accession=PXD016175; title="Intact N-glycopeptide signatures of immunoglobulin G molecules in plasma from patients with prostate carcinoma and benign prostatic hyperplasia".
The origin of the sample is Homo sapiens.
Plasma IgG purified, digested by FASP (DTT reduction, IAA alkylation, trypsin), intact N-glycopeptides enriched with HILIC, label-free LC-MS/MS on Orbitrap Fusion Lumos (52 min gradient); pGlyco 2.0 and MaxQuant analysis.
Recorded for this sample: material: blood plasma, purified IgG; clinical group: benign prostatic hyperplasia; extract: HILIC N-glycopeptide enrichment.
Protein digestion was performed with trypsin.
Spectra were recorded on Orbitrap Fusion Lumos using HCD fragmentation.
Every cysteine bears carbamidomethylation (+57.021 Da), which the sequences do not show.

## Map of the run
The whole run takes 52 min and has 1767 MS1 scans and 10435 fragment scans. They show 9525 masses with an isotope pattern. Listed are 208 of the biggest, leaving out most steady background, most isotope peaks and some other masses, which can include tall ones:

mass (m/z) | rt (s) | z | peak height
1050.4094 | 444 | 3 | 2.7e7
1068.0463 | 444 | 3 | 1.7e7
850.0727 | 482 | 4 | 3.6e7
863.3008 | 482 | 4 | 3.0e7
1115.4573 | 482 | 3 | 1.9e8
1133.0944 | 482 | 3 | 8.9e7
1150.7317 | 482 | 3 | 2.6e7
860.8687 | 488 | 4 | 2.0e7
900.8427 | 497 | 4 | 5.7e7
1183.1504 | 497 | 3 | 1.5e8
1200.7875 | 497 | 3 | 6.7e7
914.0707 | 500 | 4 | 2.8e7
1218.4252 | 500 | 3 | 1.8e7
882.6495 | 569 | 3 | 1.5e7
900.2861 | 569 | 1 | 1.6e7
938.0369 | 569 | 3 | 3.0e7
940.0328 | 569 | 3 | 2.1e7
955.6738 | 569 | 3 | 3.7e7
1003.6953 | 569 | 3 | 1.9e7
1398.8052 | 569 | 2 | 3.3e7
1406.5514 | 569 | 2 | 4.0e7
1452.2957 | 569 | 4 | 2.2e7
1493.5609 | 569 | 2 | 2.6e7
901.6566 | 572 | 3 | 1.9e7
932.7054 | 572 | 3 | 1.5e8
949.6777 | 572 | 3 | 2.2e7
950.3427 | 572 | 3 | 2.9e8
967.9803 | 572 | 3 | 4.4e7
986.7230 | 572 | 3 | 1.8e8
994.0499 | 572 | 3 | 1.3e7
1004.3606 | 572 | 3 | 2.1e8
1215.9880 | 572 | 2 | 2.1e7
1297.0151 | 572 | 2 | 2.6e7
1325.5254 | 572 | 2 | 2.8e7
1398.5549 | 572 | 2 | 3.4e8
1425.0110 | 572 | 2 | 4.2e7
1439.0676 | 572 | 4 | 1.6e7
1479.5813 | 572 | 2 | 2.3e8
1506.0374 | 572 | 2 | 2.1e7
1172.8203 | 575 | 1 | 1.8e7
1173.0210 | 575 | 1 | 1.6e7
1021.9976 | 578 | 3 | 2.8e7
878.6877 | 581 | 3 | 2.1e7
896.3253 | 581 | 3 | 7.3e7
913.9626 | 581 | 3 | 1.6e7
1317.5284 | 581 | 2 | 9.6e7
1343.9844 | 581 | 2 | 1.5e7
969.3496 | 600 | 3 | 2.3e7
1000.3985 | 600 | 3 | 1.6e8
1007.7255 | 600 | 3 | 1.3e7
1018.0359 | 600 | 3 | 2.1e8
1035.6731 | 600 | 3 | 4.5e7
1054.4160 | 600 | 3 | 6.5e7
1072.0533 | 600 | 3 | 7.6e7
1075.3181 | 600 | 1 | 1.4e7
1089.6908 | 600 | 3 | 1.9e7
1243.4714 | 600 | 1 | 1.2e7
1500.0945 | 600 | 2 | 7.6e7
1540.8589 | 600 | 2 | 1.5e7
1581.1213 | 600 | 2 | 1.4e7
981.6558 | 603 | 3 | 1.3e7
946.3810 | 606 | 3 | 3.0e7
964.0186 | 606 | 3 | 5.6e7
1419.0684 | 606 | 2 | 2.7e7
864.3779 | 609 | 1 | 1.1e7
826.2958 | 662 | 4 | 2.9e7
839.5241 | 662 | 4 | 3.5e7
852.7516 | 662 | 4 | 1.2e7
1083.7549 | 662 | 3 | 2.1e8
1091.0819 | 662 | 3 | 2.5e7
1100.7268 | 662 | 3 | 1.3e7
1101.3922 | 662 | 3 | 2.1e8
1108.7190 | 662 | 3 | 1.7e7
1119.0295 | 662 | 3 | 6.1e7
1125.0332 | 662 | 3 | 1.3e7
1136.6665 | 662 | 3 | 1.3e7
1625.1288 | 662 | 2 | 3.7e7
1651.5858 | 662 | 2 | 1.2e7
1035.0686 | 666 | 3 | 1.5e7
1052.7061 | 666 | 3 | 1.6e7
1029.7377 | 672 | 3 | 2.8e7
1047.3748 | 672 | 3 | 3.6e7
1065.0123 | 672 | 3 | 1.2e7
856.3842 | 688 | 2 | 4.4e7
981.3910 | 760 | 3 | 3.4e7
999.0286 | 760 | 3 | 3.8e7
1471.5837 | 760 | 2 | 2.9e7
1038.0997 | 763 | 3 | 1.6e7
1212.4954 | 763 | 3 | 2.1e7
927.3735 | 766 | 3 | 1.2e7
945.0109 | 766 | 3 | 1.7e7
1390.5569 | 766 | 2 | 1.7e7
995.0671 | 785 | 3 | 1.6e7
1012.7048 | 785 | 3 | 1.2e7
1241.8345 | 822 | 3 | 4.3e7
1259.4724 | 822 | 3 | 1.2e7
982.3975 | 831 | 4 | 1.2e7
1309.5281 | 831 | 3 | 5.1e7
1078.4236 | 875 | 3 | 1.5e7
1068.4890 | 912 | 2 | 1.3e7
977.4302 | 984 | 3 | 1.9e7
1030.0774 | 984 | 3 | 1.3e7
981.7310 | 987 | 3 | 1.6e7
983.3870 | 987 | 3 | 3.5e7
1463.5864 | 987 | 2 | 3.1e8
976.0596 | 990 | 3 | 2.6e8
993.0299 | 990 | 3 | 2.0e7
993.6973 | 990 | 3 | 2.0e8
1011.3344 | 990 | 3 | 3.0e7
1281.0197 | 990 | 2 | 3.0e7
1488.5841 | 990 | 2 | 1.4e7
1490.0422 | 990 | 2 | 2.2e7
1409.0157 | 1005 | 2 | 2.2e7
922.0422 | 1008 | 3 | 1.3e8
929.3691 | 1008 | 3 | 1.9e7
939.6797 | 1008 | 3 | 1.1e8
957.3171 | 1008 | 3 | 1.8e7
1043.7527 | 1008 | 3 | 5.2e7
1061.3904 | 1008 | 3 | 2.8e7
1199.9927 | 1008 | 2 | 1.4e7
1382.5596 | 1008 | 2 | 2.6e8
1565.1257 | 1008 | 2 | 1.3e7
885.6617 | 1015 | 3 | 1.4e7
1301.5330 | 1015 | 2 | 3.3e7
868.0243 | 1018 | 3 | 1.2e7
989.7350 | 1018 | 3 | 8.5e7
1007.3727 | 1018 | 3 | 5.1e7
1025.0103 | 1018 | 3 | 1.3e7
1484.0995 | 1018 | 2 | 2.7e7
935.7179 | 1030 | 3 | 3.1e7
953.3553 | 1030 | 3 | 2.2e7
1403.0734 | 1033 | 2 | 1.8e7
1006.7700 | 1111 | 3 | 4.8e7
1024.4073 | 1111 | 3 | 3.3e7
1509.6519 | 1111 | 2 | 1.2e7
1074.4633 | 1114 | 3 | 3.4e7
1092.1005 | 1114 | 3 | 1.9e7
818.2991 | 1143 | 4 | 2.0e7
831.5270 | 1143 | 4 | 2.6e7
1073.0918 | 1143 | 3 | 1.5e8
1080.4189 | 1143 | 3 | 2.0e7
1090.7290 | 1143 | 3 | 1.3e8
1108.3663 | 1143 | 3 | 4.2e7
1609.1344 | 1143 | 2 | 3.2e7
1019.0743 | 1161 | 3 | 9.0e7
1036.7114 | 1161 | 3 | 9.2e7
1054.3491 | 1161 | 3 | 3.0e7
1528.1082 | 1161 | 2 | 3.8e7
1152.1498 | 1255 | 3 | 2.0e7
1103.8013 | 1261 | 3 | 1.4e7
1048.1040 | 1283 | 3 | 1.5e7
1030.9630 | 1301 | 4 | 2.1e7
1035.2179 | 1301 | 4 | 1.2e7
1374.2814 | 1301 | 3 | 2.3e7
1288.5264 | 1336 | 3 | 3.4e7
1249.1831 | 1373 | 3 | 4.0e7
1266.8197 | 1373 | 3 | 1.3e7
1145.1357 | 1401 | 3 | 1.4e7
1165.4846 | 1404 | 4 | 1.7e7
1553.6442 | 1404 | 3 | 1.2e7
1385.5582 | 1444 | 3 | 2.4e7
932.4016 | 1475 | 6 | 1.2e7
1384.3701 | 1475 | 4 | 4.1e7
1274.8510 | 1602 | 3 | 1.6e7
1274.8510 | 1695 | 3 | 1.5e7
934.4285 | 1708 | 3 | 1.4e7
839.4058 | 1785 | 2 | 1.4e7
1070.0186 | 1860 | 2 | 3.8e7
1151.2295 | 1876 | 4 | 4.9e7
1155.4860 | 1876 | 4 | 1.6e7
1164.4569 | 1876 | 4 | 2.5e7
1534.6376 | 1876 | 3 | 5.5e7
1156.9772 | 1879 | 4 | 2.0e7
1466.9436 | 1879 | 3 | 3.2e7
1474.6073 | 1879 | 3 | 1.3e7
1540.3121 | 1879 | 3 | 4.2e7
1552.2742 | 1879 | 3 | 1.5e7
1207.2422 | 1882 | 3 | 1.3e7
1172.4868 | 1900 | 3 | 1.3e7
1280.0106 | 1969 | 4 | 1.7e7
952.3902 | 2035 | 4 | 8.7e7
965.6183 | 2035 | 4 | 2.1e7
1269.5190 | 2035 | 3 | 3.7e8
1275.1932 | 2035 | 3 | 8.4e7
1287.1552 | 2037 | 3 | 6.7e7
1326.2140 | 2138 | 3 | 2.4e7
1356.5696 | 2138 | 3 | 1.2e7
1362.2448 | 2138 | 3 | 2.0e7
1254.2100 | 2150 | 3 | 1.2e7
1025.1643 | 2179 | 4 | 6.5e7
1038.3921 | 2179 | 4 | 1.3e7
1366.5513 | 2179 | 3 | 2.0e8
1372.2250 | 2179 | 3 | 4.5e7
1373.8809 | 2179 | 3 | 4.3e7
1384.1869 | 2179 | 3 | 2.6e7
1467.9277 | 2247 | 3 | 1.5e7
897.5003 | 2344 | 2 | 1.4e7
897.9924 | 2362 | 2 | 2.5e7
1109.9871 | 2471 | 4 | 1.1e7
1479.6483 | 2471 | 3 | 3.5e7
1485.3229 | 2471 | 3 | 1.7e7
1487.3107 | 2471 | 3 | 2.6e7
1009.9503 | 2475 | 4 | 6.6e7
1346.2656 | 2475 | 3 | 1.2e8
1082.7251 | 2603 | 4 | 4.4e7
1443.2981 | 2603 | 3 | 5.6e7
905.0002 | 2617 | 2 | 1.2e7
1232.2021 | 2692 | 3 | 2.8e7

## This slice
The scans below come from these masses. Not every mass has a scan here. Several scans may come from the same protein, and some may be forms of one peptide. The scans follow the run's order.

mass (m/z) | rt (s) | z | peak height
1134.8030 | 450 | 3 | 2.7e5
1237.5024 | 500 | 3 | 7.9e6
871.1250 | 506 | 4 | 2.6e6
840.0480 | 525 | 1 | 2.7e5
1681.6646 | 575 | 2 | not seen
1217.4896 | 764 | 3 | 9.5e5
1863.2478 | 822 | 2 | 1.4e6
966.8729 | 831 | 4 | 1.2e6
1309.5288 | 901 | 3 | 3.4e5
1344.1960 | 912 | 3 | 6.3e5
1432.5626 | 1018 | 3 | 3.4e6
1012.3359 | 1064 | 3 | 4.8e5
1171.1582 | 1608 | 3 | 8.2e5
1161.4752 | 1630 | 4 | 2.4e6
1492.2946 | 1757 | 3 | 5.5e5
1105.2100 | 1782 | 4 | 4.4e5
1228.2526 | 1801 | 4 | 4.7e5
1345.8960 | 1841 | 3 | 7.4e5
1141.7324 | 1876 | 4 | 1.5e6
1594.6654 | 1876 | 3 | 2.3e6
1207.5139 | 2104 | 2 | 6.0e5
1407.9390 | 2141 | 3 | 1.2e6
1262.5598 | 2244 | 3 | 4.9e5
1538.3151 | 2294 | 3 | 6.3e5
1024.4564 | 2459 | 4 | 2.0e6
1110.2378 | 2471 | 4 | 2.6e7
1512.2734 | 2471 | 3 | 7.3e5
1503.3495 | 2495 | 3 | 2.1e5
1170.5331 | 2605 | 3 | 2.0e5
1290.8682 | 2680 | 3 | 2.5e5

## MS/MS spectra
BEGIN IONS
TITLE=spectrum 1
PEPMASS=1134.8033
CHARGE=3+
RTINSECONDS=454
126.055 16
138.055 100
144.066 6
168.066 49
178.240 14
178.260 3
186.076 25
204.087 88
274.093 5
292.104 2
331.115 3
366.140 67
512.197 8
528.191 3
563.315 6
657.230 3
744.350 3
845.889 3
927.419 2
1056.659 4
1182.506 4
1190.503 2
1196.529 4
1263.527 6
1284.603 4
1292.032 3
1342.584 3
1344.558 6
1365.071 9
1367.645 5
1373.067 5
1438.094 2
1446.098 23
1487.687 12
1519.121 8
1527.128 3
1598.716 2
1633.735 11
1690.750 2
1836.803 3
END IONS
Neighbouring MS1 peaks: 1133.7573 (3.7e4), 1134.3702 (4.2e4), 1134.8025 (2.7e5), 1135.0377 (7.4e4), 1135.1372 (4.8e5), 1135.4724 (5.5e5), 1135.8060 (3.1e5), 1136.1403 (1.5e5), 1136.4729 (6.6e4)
Annotated peaks: none made
Proposed peptide: no reliable match

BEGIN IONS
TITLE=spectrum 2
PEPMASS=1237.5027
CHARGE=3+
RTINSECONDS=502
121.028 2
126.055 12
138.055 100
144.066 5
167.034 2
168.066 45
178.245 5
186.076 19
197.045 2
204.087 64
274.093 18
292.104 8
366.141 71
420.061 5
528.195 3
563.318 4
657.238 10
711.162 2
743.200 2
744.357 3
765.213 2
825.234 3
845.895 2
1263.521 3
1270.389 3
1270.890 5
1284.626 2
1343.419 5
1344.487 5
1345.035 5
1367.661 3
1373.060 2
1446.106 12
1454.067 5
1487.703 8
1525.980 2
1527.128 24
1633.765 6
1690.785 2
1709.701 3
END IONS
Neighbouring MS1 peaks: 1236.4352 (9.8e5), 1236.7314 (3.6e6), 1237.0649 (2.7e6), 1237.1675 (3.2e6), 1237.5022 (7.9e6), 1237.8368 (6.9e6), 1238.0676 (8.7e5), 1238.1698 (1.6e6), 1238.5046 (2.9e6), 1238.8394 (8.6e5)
Annotated peaks: none made
Proposed peptide: not identified

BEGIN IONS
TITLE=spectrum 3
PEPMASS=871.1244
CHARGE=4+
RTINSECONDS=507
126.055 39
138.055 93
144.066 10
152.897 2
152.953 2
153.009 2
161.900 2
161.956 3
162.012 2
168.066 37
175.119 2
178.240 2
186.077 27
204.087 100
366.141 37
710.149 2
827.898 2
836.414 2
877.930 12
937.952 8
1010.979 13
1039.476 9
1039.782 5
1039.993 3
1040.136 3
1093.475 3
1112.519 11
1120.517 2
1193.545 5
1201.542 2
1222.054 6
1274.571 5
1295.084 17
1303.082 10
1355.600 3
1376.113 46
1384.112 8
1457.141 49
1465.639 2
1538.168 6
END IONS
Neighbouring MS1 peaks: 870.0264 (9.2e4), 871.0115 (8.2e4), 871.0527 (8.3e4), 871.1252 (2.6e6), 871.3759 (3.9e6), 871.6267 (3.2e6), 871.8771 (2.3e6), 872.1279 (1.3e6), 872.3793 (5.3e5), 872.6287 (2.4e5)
Annotated peaks: none made
Proposed peptide: no confident match

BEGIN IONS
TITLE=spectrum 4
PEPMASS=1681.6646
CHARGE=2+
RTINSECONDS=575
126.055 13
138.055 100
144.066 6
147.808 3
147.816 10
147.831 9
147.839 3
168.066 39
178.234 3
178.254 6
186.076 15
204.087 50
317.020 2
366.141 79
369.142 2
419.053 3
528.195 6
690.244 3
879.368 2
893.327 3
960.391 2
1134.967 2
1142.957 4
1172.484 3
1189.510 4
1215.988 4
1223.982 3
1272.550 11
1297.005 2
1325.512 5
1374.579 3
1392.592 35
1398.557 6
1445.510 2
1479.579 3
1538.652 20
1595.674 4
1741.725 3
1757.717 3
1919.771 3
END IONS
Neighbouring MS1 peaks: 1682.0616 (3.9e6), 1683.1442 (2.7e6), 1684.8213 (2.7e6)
Annotated peaks: none made
Proposed peptide: no reliable match

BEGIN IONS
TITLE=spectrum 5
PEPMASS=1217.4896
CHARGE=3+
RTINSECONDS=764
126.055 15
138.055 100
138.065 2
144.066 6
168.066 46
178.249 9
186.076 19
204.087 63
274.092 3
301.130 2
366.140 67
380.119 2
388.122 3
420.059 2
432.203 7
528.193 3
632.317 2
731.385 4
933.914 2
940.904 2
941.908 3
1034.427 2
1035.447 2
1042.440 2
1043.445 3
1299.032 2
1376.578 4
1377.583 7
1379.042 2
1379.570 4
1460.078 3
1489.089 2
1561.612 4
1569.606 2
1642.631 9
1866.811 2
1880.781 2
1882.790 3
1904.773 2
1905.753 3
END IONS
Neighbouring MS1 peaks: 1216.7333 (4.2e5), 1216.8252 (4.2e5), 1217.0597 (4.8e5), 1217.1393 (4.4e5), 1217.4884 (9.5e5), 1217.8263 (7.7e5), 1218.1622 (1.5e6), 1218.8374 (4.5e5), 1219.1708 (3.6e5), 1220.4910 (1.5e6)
Annotated peaks: 432.203 -> y3 | 632.317 -> y5 | 731.385 -> y6 | 301.130 -> b2 | 138.055 -> ox HexNAc fragment | 144.066 -> ox HexNAc fragment | 168.066 -> ox HexNAc-2H2O | 186.076 -> ox HexNAc-H2O | 204.087 -> ox HexNAc | 274.092 -> ox NeuAc-H2O | 366.140 -> ox HexHexNAc | 528.193 -> ox Hex2HexNAc | 933.914 -> Y1^2 | 1035.447 -> Y2^2 | 1866.811 -> Y1
Proposed peptide: HYTNSSQDVTVPCR plus an N-glycan near 1986 Da; its composition is open, taking the precursor as the M+1 isotope peak
Conf.: strong, 90%

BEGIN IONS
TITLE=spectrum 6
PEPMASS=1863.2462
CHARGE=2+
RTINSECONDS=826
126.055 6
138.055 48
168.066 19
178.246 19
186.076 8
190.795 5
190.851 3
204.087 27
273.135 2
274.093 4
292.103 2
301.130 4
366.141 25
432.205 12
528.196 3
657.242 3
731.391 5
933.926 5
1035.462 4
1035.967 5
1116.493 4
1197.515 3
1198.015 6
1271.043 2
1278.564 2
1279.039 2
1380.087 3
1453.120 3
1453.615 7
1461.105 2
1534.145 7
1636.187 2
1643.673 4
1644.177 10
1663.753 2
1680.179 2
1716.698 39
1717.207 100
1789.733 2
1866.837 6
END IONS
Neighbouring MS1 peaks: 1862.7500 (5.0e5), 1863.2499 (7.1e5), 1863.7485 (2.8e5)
Annotated peaks: 432.205 -> y3 | 731.391 -> y6 | 301.130 -> b2 | 273.135 -> a2 | 138.055 -> ox HexNAc fragment | 168.066 -> ox HexNAc-2H2O | 186.076 -> ox HexNAc-H2O | 204.087 -> ox HexNAc | 366.141 -> ox HexHexNAc | 528.196 -> ox Hex2HexNAc | 933.926 -> Y1^2 | 1035.462 -> Y2^2 | 1116.493 -> Y3^2 | 1197.515 -> Y4^2 | 1663.753 -> Y0 | 1866.837 -> Y1 | 1035.967 -> Y2^2+i | 1198.015 -> Y4^2+i
Proposed peptide: HYTNSSQDVTVPCR carrying about 2061 Da of N-glycan of unsettled composition, taking the precursor as the M+1 isotope peak
Conf.: strong, 90%

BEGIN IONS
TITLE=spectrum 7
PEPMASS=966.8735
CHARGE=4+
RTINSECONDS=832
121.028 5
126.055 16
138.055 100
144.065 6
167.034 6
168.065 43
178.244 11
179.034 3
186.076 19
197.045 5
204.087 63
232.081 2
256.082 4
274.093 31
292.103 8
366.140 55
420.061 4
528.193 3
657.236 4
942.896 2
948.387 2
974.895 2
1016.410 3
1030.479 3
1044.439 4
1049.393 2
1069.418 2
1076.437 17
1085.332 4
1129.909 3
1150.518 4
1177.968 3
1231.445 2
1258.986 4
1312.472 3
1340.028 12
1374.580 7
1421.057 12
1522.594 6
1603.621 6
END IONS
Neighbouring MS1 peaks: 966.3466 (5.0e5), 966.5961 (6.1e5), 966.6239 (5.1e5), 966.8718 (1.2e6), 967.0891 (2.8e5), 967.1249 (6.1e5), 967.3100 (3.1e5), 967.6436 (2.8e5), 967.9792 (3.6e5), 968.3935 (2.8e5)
Annotated peaks: none made
Proposed peptide: none found

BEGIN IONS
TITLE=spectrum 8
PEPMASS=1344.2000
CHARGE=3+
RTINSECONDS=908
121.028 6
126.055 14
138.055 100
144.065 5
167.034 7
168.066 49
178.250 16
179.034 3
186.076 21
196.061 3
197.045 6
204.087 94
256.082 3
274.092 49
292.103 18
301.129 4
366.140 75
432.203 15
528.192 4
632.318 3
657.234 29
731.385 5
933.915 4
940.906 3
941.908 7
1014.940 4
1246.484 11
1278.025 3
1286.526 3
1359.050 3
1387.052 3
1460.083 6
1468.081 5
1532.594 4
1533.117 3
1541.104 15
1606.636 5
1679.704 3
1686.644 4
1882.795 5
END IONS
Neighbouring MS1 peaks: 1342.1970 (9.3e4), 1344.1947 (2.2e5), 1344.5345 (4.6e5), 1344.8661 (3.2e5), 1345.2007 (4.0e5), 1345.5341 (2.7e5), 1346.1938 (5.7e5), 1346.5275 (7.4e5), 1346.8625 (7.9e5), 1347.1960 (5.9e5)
Annotated peaks: none made
Proposed peptide: unassigned

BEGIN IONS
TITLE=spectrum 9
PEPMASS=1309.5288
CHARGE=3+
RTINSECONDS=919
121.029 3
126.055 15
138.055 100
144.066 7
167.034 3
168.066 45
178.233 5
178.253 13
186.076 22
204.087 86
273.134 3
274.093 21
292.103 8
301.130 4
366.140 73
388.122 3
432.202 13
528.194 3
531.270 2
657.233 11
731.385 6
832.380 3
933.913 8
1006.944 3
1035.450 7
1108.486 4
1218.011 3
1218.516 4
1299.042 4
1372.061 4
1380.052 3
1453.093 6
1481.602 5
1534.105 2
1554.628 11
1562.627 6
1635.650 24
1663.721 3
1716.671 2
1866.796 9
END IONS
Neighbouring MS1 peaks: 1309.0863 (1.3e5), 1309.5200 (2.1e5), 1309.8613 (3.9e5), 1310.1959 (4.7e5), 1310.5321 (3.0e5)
Annotated peaks: 432.202 -> y3 | 531.270 -> y4 | 731.385 -> y6 | 301.130 -> b2 | 273.134 -> a2 | 138.055 -> ox HexNAc fragment | 144.066 -> ox HexNAc fragment | 168.066 -> ox HexNAc-2H2O | 186.076 -> ox HexNAc-H2O | 204.087 -> ox HexNAc | 274.093 -> ox NeuAc-H2O | 292.103 -> ox NeuAc | 366.140 -> ox HexHexNAc | 528.194 -> ox Hex2HexNAc | 657.233 -> ox HexHexNAcNeuAc | 832.380 -> Y0^2 | 933.913 -> Y1^2 | 1006.944 -> Y1+Fuc^2 | 1035.450 -> Y2^2 | 1108.486 -> Y2+Fuc^2 | 1663.721 -> Y0 | 1866.796 -> Y1
Proposed peptide: HYTN[Glycan:HexNAc5Hex5Fuc1NeuAc1]SSQDVTVPCR
Conf.: strong, 90%

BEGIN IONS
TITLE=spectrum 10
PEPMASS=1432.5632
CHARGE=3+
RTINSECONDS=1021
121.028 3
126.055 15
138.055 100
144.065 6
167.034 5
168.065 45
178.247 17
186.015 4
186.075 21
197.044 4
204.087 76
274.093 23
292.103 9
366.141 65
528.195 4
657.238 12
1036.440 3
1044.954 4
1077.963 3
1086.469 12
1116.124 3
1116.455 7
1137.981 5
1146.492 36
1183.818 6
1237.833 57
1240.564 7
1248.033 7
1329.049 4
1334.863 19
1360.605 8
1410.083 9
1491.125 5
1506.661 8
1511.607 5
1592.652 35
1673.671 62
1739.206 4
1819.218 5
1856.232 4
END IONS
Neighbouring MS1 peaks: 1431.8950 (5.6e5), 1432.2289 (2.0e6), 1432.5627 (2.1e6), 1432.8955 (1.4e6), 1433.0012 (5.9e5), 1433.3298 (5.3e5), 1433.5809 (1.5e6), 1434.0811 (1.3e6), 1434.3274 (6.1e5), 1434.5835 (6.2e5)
Annotated peaks: none made
Proposed peptide: unassigned

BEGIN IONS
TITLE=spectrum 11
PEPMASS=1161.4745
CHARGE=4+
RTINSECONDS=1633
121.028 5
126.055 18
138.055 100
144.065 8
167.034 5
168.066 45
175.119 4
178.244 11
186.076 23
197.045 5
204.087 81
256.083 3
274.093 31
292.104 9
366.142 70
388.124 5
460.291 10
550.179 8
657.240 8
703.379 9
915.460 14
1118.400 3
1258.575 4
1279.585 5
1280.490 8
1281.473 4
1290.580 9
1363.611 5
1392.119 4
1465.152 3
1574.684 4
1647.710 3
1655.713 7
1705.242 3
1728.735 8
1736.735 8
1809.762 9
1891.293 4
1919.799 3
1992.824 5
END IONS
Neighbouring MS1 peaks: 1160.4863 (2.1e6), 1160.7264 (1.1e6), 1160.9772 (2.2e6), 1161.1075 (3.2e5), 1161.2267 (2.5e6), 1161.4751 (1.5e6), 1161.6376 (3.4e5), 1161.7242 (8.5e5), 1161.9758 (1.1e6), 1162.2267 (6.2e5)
Annotated peaks: none made
Proposed peptide: no confident match

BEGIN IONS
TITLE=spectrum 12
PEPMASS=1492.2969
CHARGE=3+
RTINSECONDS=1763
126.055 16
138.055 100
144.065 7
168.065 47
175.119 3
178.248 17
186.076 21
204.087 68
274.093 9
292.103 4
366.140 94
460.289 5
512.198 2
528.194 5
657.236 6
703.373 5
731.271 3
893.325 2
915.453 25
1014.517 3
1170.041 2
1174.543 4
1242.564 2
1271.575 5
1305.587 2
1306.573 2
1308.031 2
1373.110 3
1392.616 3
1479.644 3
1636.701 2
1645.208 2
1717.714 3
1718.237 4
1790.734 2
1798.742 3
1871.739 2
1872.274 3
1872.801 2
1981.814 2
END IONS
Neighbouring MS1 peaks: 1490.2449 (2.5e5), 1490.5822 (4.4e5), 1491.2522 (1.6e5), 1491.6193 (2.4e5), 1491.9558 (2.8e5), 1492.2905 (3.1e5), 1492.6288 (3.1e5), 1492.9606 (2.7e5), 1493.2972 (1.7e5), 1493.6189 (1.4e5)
Annotated peaks: 175.119 -> y1 | 460.289 -> y4 | 703.373 -> y6 | 915.453 -> y8 | 1014.517 -> y9 | 1174.543 -> y10 | 1305.587 -> y11 | 1392.616 -> y12 | 1479.644 -> y13 | 1636.701 -> b15 | 138.055 -> ox HexNAc fragment | 144.065 -> ox HexNAc fragment | 168.065 -> ox HexNAc-2H2O | 186.076 -> ox HexNAc-H2O | 204.087 -> ox HexNAc | 366.140 -> ox HexHexNAc | 512.198 -> ox HexHexNAcFuc | 528.194 -> ox Hex2HexNAc | 1170.041 -> Y0^2 | 1271.575 -> Y1^2 | 1373.110 -> Y2^2
Proposed peptide: GLTFQQNASSMCVPDQDTAIR plus an N-glycan near 2134 Da; its composition is open, taking the precursor as the M+2 isotope peak
Conf.: strong, 90%

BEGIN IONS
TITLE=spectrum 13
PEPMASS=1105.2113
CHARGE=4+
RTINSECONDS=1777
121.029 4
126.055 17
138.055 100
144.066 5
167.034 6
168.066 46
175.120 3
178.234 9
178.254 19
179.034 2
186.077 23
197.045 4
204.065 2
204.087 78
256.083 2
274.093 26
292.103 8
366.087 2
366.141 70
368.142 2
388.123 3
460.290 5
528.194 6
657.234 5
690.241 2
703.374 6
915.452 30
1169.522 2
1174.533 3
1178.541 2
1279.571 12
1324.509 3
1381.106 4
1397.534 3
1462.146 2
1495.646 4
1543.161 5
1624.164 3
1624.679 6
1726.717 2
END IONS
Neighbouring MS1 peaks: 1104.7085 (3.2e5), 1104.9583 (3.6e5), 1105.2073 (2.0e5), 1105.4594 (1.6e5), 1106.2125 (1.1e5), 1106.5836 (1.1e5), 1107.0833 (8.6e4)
Annotated peaks: 175.120 -> y1 | 460.290 -> y4 | 703.374 -> y6 | 915.452 -> y8 | 1174.533 -> y10 | 1495.646 -> y13 | 1324.509 -> b12-NH3 | 138.055 -> ox HexNAc fragment | 144.066 -> ox HexNAc fragment | 168.066 -> ox HexNAc-2H2O | 186.077 -> ox HexNAc-H2O | 204.087 -> ox HexNAc | 366.141 -> ox HexHexNAc | 528.194 -> ox Hex2HexNAc | 1279.571 -> Y1^2 | 1381.106 -> Y2^2 | 1462.146 -> Y3^2 | 1543.161 -> Y4^2
Proposed peptide: GLTFQQNASSM[Oxidation]CVPDQDTAIR plus an N-glycan near 2061 Da; its composition is open, taking the precursor as the M+2 isotope peak
Conf.: strong, 90%

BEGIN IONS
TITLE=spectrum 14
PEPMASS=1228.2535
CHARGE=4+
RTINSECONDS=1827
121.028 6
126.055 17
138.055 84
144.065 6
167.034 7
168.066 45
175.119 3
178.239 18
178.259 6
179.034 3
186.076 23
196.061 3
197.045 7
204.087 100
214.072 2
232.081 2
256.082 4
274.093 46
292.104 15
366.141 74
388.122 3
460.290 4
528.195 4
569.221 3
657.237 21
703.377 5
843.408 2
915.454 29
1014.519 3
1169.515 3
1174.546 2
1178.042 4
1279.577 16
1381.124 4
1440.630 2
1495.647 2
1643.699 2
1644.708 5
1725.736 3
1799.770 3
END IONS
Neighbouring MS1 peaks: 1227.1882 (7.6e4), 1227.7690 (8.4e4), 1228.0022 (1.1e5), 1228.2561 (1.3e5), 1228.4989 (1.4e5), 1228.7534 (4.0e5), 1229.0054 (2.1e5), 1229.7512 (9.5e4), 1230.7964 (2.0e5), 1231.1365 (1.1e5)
Annotated peaks: 175.119 -> y1 | 460.290 -> y4 | 703.377 -> y6 | 915.454 -> y8 | 1014.519 -> y9 | 1174.546 -> y10 | 1495.647 -> y13 | 1440.630 -> b13 | 843.408 -> b8-NH3 | 138.055 -> ox HexNAc fragment | 144.065 -> ox HexNAc fragment | 168.066 -> ox HexNAc-2H2O | 186.076 -> ox HexNAc-H2O | 204.087 -> ox HexNAc | 274.093 -> ox NeuAc-H2O | 292.104 -> ox NeuAc | 366.141 -> ox HexHexNAc | 528.195 -> ox Hex2HexNAc | 657.237 -> ox HexHexNAcNeuAc | 1178.042 -> Y0^2 | 1279.577 -> Y1^2 | 1381.124 -> Y2^2
Proposed peptide: GLTFQQN[Glycan:HexNAc5Hex5Fuc1NeuAc2]ASSM[Oxidation]CVPDQDTAIR isolated at M+1
Conf.: strong, 90%

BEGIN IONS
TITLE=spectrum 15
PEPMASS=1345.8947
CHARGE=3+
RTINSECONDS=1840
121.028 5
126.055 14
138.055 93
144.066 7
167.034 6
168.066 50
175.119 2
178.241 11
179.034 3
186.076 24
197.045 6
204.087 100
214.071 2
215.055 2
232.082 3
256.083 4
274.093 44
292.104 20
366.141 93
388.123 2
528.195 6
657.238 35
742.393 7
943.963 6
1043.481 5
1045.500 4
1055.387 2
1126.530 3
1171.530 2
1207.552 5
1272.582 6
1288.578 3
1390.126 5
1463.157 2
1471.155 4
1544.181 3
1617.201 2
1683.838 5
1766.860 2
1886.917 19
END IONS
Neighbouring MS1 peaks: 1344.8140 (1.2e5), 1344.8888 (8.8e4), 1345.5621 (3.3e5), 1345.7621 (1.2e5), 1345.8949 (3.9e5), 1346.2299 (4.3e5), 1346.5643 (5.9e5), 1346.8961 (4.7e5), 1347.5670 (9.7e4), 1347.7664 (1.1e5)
Annotated peaks: 175.119 -> y1 | 742.393 -> y5 | 1043.481 -> y8 | 1171.530 -> y9 | 1272.582 -> y10 | 138.055 -> ox HexNAc fragment | 144.066 -> ox HexNAc fragment | 168.066 -> ox HexNAc-2H2O | 186.076 -> ox HexNAc-H2O | 204.087 -> ox HexNAc | 274.093 -> ox NeuAc-H2O | 292.104 -> ox NeuAc | 366.141 -> ox HexHexNAc | 528.195 -> ox Hex2HexNAc | 657.238 -> ox HexHexNAcNeuAc | 943.963 -> Y1^2 | 1045.500 -> Y2^2 | 1126.530 -> Y3^2 | 1207.552 -> Y4^2 | 1288.578 -> Y5^2 | 1683.838 -> Y0 | 1886.917 -> Y1
Proposed peptide: LAN[Glycan:HexNAc4Hex5Fuc1NeuAc2]LTQGEDQYYLR isolated at M+1
Conf.: strong, 90%

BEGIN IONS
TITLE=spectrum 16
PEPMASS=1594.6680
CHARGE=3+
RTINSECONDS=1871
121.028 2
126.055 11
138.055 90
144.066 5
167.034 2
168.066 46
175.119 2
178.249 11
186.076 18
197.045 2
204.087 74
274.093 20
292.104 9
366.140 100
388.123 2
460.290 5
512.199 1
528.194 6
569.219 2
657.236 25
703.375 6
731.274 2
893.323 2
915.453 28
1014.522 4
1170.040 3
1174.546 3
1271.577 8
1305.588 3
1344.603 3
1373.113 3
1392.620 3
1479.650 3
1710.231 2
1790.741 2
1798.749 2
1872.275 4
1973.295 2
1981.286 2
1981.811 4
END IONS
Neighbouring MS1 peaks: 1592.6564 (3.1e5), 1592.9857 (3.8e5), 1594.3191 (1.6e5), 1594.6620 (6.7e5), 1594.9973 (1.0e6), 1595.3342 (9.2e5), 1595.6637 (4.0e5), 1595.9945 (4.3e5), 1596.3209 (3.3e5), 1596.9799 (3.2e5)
Annotated peaks: 175.119 -> y1 | 460.290 -> y4 | 703.375 -> y6 | 915.453 -> y8 | 1014.522 -> y9 | 1174.546 -> y10 | 1305.588 -> y11 | 1392.620 -> y12 | 1479.650 -> y13 | 138.055 -> ox HexNAc fragment | 144.066 -> ox HexNAc fragment | 168.066 -> ox HexNAc-2H2O | 186.076 -> ox HexNAc-H2O | 204.087 -> ox HexNAc | 366.140 -> ox HexHexNAc | 512.199 -> ox HexHexNAcFuc | 528.194 -> ox Hex2HexNAc | 1170.040 -> Y0^2 | 1271.577 -> Y1^2 | 1344.603 -> Y1+Fuc^2 | 1373.113 -> Y2^2
Proposed peptide: GLTFQQNASSMCVPDQDTAIR, glycosylated (about 2442 Da of glycan, composition uncertain), taking the precursor as the M+1 isotope peak
Conf.: strong, 90%

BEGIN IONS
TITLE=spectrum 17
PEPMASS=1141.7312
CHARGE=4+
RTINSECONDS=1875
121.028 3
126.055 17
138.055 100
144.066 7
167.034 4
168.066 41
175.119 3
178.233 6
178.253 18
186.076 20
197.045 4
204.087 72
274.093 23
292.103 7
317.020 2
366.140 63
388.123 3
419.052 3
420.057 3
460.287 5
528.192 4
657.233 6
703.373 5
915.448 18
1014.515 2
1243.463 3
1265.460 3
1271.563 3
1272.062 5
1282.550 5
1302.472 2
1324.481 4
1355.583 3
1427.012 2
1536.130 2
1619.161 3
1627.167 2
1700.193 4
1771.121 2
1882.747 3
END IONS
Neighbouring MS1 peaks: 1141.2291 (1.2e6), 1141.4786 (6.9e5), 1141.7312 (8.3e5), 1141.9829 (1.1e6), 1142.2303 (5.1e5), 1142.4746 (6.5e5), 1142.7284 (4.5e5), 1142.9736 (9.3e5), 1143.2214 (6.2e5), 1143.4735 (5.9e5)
Annotated peaks: none made
Proposed peptide: not identified

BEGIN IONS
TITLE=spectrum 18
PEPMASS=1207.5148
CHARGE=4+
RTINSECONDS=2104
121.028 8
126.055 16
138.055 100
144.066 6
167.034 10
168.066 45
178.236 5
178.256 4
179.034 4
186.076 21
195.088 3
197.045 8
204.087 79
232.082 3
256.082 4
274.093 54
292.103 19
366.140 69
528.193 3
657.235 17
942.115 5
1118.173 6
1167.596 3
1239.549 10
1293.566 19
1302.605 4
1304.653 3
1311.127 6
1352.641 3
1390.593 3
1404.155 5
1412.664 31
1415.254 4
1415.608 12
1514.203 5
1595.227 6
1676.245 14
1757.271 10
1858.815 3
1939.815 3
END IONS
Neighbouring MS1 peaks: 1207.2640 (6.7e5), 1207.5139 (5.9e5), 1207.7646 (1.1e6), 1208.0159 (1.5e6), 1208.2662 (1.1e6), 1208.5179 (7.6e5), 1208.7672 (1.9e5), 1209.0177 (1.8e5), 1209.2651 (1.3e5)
Annotated peaks: none made
Proposed peptide: unidentified

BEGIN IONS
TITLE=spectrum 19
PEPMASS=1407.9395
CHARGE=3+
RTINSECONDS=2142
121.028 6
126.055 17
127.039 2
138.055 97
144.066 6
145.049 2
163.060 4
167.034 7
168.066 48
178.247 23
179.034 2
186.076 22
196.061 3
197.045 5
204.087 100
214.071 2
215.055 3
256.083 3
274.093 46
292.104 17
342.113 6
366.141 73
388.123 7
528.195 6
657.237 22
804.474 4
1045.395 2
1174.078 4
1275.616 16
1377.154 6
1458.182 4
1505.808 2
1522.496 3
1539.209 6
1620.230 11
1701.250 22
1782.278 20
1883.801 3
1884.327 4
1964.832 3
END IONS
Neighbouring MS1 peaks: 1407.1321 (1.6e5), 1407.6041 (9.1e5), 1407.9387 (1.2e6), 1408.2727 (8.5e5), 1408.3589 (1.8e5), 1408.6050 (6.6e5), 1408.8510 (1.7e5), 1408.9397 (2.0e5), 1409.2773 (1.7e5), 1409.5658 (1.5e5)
Annotated peaks: none made
Proposed peptide: no reliable match

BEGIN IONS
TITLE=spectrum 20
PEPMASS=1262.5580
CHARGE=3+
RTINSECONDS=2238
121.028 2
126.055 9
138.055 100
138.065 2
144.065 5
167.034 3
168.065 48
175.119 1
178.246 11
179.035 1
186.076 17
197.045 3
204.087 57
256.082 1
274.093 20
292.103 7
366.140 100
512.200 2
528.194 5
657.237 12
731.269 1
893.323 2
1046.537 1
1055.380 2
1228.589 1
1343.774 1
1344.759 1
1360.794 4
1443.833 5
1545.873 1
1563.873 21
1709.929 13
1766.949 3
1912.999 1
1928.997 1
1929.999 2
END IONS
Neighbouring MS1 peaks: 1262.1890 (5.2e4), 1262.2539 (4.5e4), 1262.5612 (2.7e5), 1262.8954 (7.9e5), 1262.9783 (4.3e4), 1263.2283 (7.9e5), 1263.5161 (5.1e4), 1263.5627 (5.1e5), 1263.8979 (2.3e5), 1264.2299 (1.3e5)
Annotated peaks: none made
Proposed peptide: unassigned

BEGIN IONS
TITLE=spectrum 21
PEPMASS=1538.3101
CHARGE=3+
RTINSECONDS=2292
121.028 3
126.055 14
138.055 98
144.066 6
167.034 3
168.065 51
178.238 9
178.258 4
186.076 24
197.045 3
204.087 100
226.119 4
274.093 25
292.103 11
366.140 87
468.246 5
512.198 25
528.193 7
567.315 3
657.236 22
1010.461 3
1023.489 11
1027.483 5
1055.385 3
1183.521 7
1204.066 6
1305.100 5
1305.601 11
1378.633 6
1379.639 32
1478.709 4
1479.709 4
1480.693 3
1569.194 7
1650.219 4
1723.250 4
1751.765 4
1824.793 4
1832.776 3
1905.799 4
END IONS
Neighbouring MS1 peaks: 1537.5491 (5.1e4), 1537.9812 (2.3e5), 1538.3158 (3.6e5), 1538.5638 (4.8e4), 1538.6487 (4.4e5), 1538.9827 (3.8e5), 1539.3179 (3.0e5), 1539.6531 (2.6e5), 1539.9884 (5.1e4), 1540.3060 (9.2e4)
Annotated peaks: none made
Proposed peptide: none found

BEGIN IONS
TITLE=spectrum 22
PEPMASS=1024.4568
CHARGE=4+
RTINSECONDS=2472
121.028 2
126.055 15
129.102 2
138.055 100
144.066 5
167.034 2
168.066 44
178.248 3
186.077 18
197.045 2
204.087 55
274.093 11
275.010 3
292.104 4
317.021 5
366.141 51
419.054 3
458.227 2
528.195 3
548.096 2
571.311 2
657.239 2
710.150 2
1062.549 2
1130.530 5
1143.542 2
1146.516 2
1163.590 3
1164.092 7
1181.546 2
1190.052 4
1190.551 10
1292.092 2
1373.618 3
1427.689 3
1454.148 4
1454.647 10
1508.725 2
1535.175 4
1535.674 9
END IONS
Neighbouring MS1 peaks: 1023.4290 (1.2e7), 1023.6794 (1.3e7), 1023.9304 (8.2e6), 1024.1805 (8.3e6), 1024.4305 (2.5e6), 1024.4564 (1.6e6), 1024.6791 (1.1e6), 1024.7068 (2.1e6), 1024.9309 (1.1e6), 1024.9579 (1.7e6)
Annotated peaks: none made
Proposed peptide: not identified

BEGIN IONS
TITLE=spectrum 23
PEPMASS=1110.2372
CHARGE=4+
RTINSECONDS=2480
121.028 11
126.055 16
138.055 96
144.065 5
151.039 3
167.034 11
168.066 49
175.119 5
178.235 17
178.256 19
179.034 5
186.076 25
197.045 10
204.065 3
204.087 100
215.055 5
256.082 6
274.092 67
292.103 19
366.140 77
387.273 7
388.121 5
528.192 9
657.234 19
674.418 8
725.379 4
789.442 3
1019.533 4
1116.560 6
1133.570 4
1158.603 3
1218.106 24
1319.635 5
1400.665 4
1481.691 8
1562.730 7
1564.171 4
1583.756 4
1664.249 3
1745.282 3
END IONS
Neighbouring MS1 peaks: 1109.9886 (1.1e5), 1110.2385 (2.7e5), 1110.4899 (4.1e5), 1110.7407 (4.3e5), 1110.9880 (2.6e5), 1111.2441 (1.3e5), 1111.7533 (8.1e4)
Annotated peaks: 175.119 -> y1 | 387.273 -> y3 | 674.418 -> y6 | 789.442 -> y7 | 1019.533 -> y9 | 1133.570 -> y10 | 725.379 -> b7 | 1116.560 -> y10-NH3 | 138.055 -> ox HexNAc fragment | 144.065 -> ox HexNAc fragment | 168.066 -> ox HexNAc-2H2O | 186.076 -> ox HexNAc-H2O | 204.087 -> ox HexNAc | 274.092 -> ox NeuAc-H2O | 292.103 -> ox NeuAc | 366.140 -> ox HexHexNAc | 528.192 -> ox Hex2HexNAc | 657.234 -> ox HexHexNAcNeuAc | 1218.106 -> Y1^2 | 1400.665 -> Y3^2 | 1481.691 -> Y4^2 | 1562.730 -> Y5^2
Proposed peptide: LDAPTNLQFVN[Glycan:HexNAc4Hex5NeuAc2]ETDSTVLVR isolated at M+1
Conf.: strong, 90%

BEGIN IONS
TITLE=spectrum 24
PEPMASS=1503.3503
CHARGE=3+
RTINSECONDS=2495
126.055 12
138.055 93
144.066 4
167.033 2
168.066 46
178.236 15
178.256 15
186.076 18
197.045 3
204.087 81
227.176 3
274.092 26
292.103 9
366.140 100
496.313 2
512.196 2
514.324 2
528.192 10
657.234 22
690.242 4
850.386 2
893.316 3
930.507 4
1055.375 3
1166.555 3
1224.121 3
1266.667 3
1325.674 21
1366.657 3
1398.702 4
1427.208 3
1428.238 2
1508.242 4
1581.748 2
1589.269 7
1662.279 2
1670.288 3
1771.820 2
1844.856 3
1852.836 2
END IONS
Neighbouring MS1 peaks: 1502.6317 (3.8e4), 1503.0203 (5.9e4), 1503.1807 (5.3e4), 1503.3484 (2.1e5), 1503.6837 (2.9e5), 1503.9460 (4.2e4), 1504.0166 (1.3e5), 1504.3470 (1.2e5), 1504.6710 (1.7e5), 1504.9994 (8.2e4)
Annotated peaks: none made
Proposed peptide: unassigned

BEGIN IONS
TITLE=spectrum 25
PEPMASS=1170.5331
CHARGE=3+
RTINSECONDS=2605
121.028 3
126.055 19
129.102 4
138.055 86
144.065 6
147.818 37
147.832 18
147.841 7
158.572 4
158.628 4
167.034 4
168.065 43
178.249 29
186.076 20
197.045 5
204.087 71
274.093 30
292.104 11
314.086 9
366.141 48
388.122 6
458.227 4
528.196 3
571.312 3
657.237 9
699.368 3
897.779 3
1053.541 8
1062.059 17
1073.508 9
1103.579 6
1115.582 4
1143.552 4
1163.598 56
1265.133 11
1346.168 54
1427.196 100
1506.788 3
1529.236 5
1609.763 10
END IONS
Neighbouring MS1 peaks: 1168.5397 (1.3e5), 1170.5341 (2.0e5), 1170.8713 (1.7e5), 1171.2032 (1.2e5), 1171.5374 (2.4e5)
Annotated peaks: 458.227 -> b4 | 571.312 -> b5 | 699.368 -> b6 | 1143.552 -> b10 | 1506.788 -> b13 | 129.102 -> y1-H2O | 138.055 -> ox HexNAc fragment | 144.065 -> ox HexNAc fragment | 168.065 -> ox HexNAc-2H2O | 186.076 -> ox HexNAc-H2O | 204.087 -> ox HexNAc | 274.093 -> ox NeuAc-H2O | 292.104 -> ox NeuAc | 366.141 -> ox HexHexNAc | 528.196 -> ox Hex2HexNAc | 657.237 -> ox HexHexNAcNeuAc | 897.779 -> Y3^3 | 1062.059 -> Y0^2 | 1163.598 -> Y1^2 | 1265.133 -> Y2^2 | 1346.168 -> Y3^2 | 1427.196 -> Y4^2
Proposed peptide: VDKDLQSLEDILHQVEN[Glycan:HexNAc3Hex3NeuAc1]K
Conf.: strong, 90%

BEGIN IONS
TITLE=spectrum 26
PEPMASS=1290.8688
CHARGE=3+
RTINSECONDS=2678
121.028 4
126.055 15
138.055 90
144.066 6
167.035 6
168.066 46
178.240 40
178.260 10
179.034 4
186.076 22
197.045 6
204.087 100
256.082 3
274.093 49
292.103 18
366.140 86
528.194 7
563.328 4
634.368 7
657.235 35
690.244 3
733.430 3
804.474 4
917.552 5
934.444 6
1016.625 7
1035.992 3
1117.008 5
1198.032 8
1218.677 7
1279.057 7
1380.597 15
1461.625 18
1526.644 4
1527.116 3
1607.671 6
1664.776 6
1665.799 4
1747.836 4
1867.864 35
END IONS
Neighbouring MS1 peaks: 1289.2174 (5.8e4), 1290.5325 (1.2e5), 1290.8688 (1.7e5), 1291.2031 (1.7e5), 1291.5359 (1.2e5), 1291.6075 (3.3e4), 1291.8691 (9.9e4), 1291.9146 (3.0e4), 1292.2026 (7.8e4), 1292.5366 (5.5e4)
Annotated peaks: 563.328 -> y5 | 634.368 -> y6 | 733.430 -> y7 | 804.474 -> y8 | 917.552 -> y9 | 1016.625 -> y10 | 1218.677 -> y12 | 138.055 -> ox HexNAc fragment | 144.066 -> ox HexNAc fragment | 168.066 -> ox HexNAc-2H2O | 186.076 -> ox HexNAc-H2O | 204.087 -> ox HexNAc | 274.093 -> ox NeuAc-H2O | 292.103 -> ox NeuAc | 366.140 -> ox HexHexNAc | 528.194 -> ox Hex2HexNAc | 657.235 -> ox HexHexNAcNeuAc | 934.444 -> Y1^2 | 1035.992 -> Y2^2 | 1117.008 -> Y3^2 | 1198.032 -> Y4^2 | 1279.057 -> Y5^2 | 1664.776 -> Y0 | 1867.864 -> Y1
Proposed peptide: GCN[Glycan:HexNAc4Hex5NeuAc2]DSDVLAVAGFALR isolated at M+1
Conf.: strong, 90%

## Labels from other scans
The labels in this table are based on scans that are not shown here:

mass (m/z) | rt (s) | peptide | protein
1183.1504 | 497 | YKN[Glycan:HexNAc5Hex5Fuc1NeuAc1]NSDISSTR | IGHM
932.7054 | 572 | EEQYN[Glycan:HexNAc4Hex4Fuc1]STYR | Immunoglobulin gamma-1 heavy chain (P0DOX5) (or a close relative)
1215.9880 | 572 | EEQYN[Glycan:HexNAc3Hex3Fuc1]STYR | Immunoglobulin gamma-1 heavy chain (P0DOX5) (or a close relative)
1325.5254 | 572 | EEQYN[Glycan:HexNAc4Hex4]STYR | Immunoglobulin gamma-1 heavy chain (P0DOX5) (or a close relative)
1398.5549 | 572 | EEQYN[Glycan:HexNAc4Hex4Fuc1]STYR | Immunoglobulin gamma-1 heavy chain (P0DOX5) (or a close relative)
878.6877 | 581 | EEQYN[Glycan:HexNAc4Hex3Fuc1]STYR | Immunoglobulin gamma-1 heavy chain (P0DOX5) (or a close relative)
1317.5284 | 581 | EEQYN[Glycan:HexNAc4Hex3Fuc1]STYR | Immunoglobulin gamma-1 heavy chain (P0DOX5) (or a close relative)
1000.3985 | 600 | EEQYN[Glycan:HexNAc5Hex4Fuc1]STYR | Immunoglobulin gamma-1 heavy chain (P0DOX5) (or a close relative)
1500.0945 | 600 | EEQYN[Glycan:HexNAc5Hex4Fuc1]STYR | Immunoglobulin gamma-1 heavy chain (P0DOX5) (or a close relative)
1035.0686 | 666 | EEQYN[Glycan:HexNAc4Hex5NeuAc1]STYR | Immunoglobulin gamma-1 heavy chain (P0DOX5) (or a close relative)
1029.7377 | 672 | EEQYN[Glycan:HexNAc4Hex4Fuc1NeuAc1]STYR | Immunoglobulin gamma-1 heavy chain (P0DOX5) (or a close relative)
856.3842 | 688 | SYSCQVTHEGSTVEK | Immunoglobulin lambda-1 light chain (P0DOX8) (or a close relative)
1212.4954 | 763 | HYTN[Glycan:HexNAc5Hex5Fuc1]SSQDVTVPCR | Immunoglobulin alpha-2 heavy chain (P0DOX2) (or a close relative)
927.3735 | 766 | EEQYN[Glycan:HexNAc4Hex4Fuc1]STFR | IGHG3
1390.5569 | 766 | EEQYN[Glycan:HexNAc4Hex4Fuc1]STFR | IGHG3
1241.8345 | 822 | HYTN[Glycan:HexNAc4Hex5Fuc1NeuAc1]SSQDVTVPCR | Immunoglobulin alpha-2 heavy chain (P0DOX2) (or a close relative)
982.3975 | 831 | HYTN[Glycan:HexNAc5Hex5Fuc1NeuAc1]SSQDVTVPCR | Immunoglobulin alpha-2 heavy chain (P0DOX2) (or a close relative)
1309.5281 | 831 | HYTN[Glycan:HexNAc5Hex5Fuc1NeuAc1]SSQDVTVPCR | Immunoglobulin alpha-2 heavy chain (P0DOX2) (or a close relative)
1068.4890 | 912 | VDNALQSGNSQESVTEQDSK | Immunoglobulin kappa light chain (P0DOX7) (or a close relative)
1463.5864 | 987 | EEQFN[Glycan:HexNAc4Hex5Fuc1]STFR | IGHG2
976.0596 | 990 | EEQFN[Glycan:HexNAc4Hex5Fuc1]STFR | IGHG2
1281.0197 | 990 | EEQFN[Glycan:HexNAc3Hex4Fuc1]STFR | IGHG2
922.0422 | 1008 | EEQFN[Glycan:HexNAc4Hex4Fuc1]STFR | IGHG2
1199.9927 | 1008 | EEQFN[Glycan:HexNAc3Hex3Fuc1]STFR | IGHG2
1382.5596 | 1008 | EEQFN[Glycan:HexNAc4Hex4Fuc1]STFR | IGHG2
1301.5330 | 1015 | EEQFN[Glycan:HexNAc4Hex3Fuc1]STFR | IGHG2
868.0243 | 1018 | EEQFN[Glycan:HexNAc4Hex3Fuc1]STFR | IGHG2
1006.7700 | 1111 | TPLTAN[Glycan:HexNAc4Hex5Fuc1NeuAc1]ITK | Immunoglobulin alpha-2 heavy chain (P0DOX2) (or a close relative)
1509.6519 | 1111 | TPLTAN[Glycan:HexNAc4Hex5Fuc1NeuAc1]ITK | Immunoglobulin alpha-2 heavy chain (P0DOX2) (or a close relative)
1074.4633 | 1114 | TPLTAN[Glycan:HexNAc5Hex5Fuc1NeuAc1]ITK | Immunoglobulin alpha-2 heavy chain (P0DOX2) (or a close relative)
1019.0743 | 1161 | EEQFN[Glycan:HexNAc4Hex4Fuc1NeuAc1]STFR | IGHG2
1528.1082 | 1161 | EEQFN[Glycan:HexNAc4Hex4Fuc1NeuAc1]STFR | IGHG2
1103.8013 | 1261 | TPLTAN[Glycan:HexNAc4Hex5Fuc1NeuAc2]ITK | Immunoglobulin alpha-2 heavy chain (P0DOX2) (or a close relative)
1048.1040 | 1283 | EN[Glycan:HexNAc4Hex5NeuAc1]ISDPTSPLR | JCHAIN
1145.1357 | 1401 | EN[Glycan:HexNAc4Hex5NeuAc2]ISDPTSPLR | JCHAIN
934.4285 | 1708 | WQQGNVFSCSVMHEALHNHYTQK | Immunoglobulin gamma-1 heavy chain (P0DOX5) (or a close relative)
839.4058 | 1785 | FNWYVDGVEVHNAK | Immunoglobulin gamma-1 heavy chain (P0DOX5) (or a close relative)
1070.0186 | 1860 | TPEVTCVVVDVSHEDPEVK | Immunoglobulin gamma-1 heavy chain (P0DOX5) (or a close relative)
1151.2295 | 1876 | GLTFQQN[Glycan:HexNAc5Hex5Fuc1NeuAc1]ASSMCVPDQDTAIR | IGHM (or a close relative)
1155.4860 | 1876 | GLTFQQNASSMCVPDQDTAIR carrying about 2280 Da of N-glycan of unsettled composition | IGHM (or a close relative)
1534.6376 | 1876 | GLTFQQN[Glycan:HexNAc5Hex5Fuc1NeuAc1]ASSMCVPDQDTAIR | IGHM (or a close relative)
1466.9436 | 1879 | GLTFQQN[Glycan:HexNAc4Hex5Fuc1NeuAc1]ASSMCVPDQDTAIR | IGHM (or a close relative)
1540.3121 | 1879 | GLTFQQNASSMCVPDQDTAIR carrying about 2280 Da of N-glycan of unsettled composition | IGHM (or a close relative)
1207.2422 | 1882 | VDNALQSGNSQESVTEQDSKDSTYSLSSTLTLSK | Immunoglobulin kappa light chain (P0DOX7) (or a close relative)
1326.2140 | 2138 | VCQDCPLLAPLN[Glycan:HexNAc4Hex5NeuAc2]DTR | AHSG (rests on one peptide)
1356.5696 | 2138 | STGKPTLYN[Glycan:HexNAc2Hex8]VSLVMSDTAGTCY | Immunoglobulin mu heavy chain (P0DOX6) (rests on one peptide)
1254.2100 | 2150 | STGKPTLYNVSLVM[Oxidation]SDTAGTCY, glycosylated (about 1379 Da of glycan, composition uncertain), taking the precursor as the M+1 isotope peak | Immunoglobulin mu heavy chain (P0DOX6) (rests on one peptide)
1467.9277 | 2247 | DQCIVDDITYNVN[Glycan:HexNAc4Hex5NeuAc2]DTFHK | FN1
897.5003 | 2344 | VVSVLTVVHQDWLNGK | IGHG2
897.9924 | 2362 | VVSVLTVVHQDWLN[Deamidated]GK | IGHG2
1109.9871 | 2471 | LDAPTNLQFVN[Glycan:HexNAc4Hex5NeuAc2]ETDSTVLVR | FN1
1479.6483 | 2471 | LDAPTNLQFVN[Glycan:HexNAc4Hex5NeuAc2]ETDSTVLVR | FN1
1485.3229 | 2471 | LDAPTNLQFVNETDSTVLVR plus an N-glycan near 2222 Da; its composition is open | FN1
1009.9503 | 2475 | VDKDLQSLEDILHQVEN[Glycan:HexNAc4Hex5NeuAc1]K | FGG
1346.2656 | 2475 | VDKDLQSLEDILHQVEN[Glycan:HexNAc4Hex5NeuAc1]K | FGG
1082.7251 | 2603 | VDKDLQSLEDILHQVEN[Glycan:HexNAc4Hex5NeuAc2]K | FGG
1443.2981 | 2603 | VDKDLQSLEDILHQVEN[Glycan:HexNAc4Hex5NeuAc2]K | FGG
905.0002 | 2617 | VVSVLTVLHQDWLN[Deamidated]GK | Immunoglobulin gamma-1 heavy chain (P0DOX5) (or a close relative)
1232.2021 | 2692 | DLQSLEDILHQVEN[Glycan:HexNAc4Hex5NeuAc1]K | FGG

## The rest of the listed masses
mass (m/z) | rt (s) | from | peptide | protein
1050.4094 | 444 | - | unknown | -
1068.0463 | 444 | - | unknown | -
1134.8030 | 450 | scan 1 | unknown | -
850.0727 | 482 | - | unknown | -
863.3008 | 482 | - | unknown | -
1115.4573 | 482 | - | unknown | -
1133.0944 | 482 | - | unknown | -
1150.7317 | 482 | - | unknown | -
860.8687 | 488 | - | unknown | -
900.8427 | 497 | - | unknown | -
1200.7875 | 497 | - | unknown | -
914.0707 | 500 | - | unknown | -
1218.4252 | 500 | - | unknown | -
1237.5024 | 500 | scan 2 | unknown | -
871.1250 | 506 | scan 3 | unknown | -
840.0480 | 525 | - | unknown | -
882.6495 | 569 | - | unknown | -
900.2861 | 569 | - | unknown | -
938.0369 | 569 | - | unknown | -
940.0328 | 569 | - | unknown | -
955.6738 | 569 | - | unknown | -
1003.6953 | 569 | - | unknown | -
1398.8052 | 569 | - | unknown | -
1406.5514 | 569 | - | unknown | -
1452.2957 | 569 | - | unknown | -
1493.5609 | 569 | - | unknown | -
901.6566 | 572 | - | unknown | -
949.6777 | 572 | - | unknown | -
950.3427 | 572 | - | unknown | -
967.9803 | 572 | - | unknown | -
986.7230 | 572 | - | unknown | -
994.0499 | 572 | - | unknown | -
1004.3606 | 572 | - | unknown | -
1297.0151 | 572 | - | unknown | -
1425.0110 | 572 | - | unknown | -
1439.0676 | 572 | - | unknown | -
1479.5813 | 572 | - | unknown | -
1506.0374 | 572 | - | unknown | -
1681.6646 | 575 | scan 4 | unknown | -
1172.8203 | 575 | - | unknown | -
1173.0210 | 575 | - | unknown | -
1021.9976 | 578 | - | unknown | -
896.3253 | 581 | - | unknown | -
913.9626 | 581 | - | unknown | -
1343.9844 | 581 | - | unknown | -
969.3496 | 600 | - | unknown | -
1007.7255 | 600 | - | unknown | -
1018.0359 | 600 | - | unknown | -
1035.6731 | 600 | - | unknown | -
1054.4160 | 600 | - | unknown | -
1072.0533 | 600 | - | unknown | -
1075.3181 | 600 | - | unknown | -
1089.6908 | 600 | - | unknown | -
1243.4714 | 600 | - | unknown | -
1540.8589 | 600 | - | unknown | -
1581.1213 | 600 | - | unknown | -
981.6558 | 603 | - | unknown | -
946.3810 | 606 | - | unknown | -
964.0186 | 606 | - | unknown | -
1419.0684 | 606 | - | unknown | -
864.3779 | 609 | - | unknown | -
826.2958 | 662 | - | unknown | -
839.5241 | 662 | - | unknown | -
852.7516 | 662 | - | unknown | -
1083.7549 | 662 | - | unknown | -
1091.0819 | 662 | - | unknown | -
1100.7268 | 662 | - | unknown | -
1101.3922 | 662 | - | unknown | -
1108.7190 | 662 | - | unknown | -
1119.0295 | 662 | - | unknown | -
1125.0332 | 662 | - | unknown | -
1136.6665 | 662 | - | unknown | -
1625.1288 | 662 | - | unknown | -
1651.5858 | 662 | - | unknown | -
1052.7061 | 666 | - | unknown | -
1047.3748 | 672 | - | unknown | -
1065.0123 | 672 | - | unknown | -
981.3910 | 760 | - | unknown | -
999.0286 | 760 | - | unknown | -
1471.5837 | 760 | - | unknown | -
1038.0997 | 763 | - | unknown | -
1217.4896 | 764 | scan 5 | HYTNSSQDVTVPCR, glycosylated (about 1986 Da of glycan, composition uncertain), taking the precursor as the M+1 isotope peak | Immunoglobulin alpha-2 heavy chain (P0DOX2) (or a close relative)
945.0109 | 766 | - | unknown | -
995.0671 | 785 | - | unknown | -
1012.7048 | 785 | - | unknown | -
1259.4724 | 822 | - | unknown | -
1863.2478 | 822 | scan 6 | HYTNSSQDVTVPCR plus an N-glycan near 2061 Da; its composition is open, taking the precursor as the M+1 isotope peak | Immunoglobulin alpha-2 heavy chain (P0DOX2) (or a close relative)
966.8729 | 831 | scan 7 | unknown | -
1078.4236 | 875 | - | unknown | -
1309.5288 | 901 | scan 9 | HYTN[Glycan:HexNAc5Hex5Fuc1NeuAc1]SSQDVTVPCR | Immunoglobulin alpha-2 heavy chain (P0DOX2) (or a close relative)
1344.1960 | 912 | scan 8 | unknown | -
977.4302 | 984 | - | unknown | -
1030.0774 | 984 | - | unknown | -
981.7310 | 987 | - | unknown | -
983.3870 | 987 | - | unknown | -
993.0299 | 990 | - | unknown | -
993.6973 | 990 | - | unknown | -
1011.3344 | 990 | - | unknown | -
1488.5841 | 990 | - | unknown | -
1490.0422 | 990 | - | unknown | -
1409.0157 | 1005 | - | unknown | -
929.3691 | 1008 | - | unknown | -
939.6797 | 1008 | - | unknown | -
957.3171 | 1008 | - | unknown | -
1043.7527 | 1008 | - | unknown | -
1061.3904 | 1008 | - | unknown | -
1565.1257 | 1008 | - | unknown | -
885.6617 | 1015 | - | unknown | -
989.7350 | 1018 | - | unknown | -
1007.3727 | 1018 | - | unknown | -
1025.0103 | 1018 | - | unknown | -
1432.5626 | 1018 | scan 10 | unknown | -
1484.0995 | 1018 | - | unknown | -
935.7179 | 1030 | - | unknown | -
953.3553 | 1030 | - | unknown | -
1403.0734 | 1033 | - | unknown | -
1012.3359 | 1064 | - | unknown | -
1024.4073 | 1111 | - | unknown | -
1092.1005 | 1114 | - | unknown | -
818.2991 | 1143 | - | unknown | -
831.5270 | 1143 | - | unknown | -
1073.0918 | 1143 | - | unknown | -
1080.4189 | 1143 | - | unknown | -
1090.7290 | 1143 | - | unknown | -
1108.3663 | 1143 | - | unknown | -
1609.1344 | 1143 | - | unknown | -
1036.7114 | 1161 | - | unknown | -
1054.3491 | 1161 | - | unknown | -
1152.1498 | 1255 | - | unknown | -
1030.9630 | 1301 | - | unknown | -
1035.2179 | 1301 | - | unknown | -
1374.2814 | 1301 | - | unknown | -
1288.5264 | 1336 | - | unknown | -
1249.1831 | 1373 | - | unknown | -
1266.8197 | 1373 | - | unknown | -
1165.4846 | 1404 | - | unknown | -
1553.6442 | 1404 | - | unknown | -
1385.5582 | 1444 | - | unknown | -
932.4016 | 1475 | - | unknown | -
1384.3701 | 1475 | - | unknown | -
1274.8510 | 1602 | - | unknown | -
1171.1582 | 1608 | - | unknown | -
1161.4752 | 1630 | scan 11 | unknown | -
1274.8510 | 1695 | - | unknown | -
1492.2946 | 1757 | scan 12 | GLTFQQNASSMCVPDQDTAIR with an N-glycan of about 2134 Da, composition not settled, taking the precursor as the M+2 isotope peak | IGHM (or a close relative)
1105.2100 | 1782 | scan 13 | GLTFQQNASSM[Oxidation]CVPDQDTAIR plus an N-glycan near 2061 Da; its composition is open, taking the precursor as the M+2 isotope peak | IGHM (or a close relative)
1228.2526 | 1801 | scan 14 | GLTFQQN[Glycan:HexNAc5Hex5Fuc1NeuAc2]ASSM[Oxidation]CVPDQDTAIR isolated at M+1 | IGHM (or a close relative)
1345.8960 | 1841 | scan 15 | LAN[Glycan:HexNAc4Hex5Fuc1NeuAc2]LTQGEDQYYLR isolated at M+1 | CLU
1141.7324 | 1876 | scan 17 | unknown | -
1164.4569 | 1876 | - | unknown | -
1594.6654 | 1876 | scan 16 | GLTFQQNASSMCVPDQDTAIR, glycosylated (about 2442 Da of glycan, composition uncertain), taking the precursor as the M+1 isotope peak | IGHM (or a close relative)
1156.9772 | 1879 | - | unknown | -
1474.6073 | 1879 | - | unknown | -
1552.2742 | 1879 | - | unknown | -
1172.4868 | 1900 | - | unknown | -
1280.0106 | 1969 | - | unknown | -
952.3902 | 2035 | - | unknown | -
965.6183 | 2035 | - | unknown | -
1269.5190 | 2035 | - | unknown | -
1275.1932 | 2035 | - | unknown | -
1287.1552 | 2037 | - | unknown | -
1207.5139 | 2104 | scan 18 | unknown | -
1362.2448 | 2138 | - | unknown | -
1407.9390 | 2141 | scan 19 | unknown | -
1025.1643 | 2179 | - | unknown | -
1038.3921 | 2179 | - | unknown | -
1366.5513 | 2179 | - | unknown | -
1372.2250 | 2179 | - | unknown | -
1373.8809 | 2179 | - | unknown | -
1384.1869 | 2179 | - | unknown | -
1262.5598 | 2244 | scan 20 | unknown | -
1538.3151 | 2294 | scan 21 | unknown | -
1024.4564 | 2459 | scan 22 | unknown | -
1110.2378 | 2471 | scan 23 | LDAPTNLQFVN[Glycan:HexNAc4Hex5NeuAc2]ETDSTVLVR isolated at M+1 | FN1
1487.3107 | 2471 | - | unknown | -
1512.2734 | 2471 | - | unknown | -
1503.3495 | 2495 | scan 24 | unknown | -
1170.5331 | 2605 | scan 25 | VDKDLQSLEDILHQVEN[Glycan:HexNAc3Hex3NeuAc1]K | FGG
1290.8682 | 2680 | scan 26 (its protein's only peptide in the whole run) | GCN[Glycan:HexNAc4Hex5NeuAc2]DSDVLAVAGFALR isolated at M+1 | FETUB (rests on one peptide)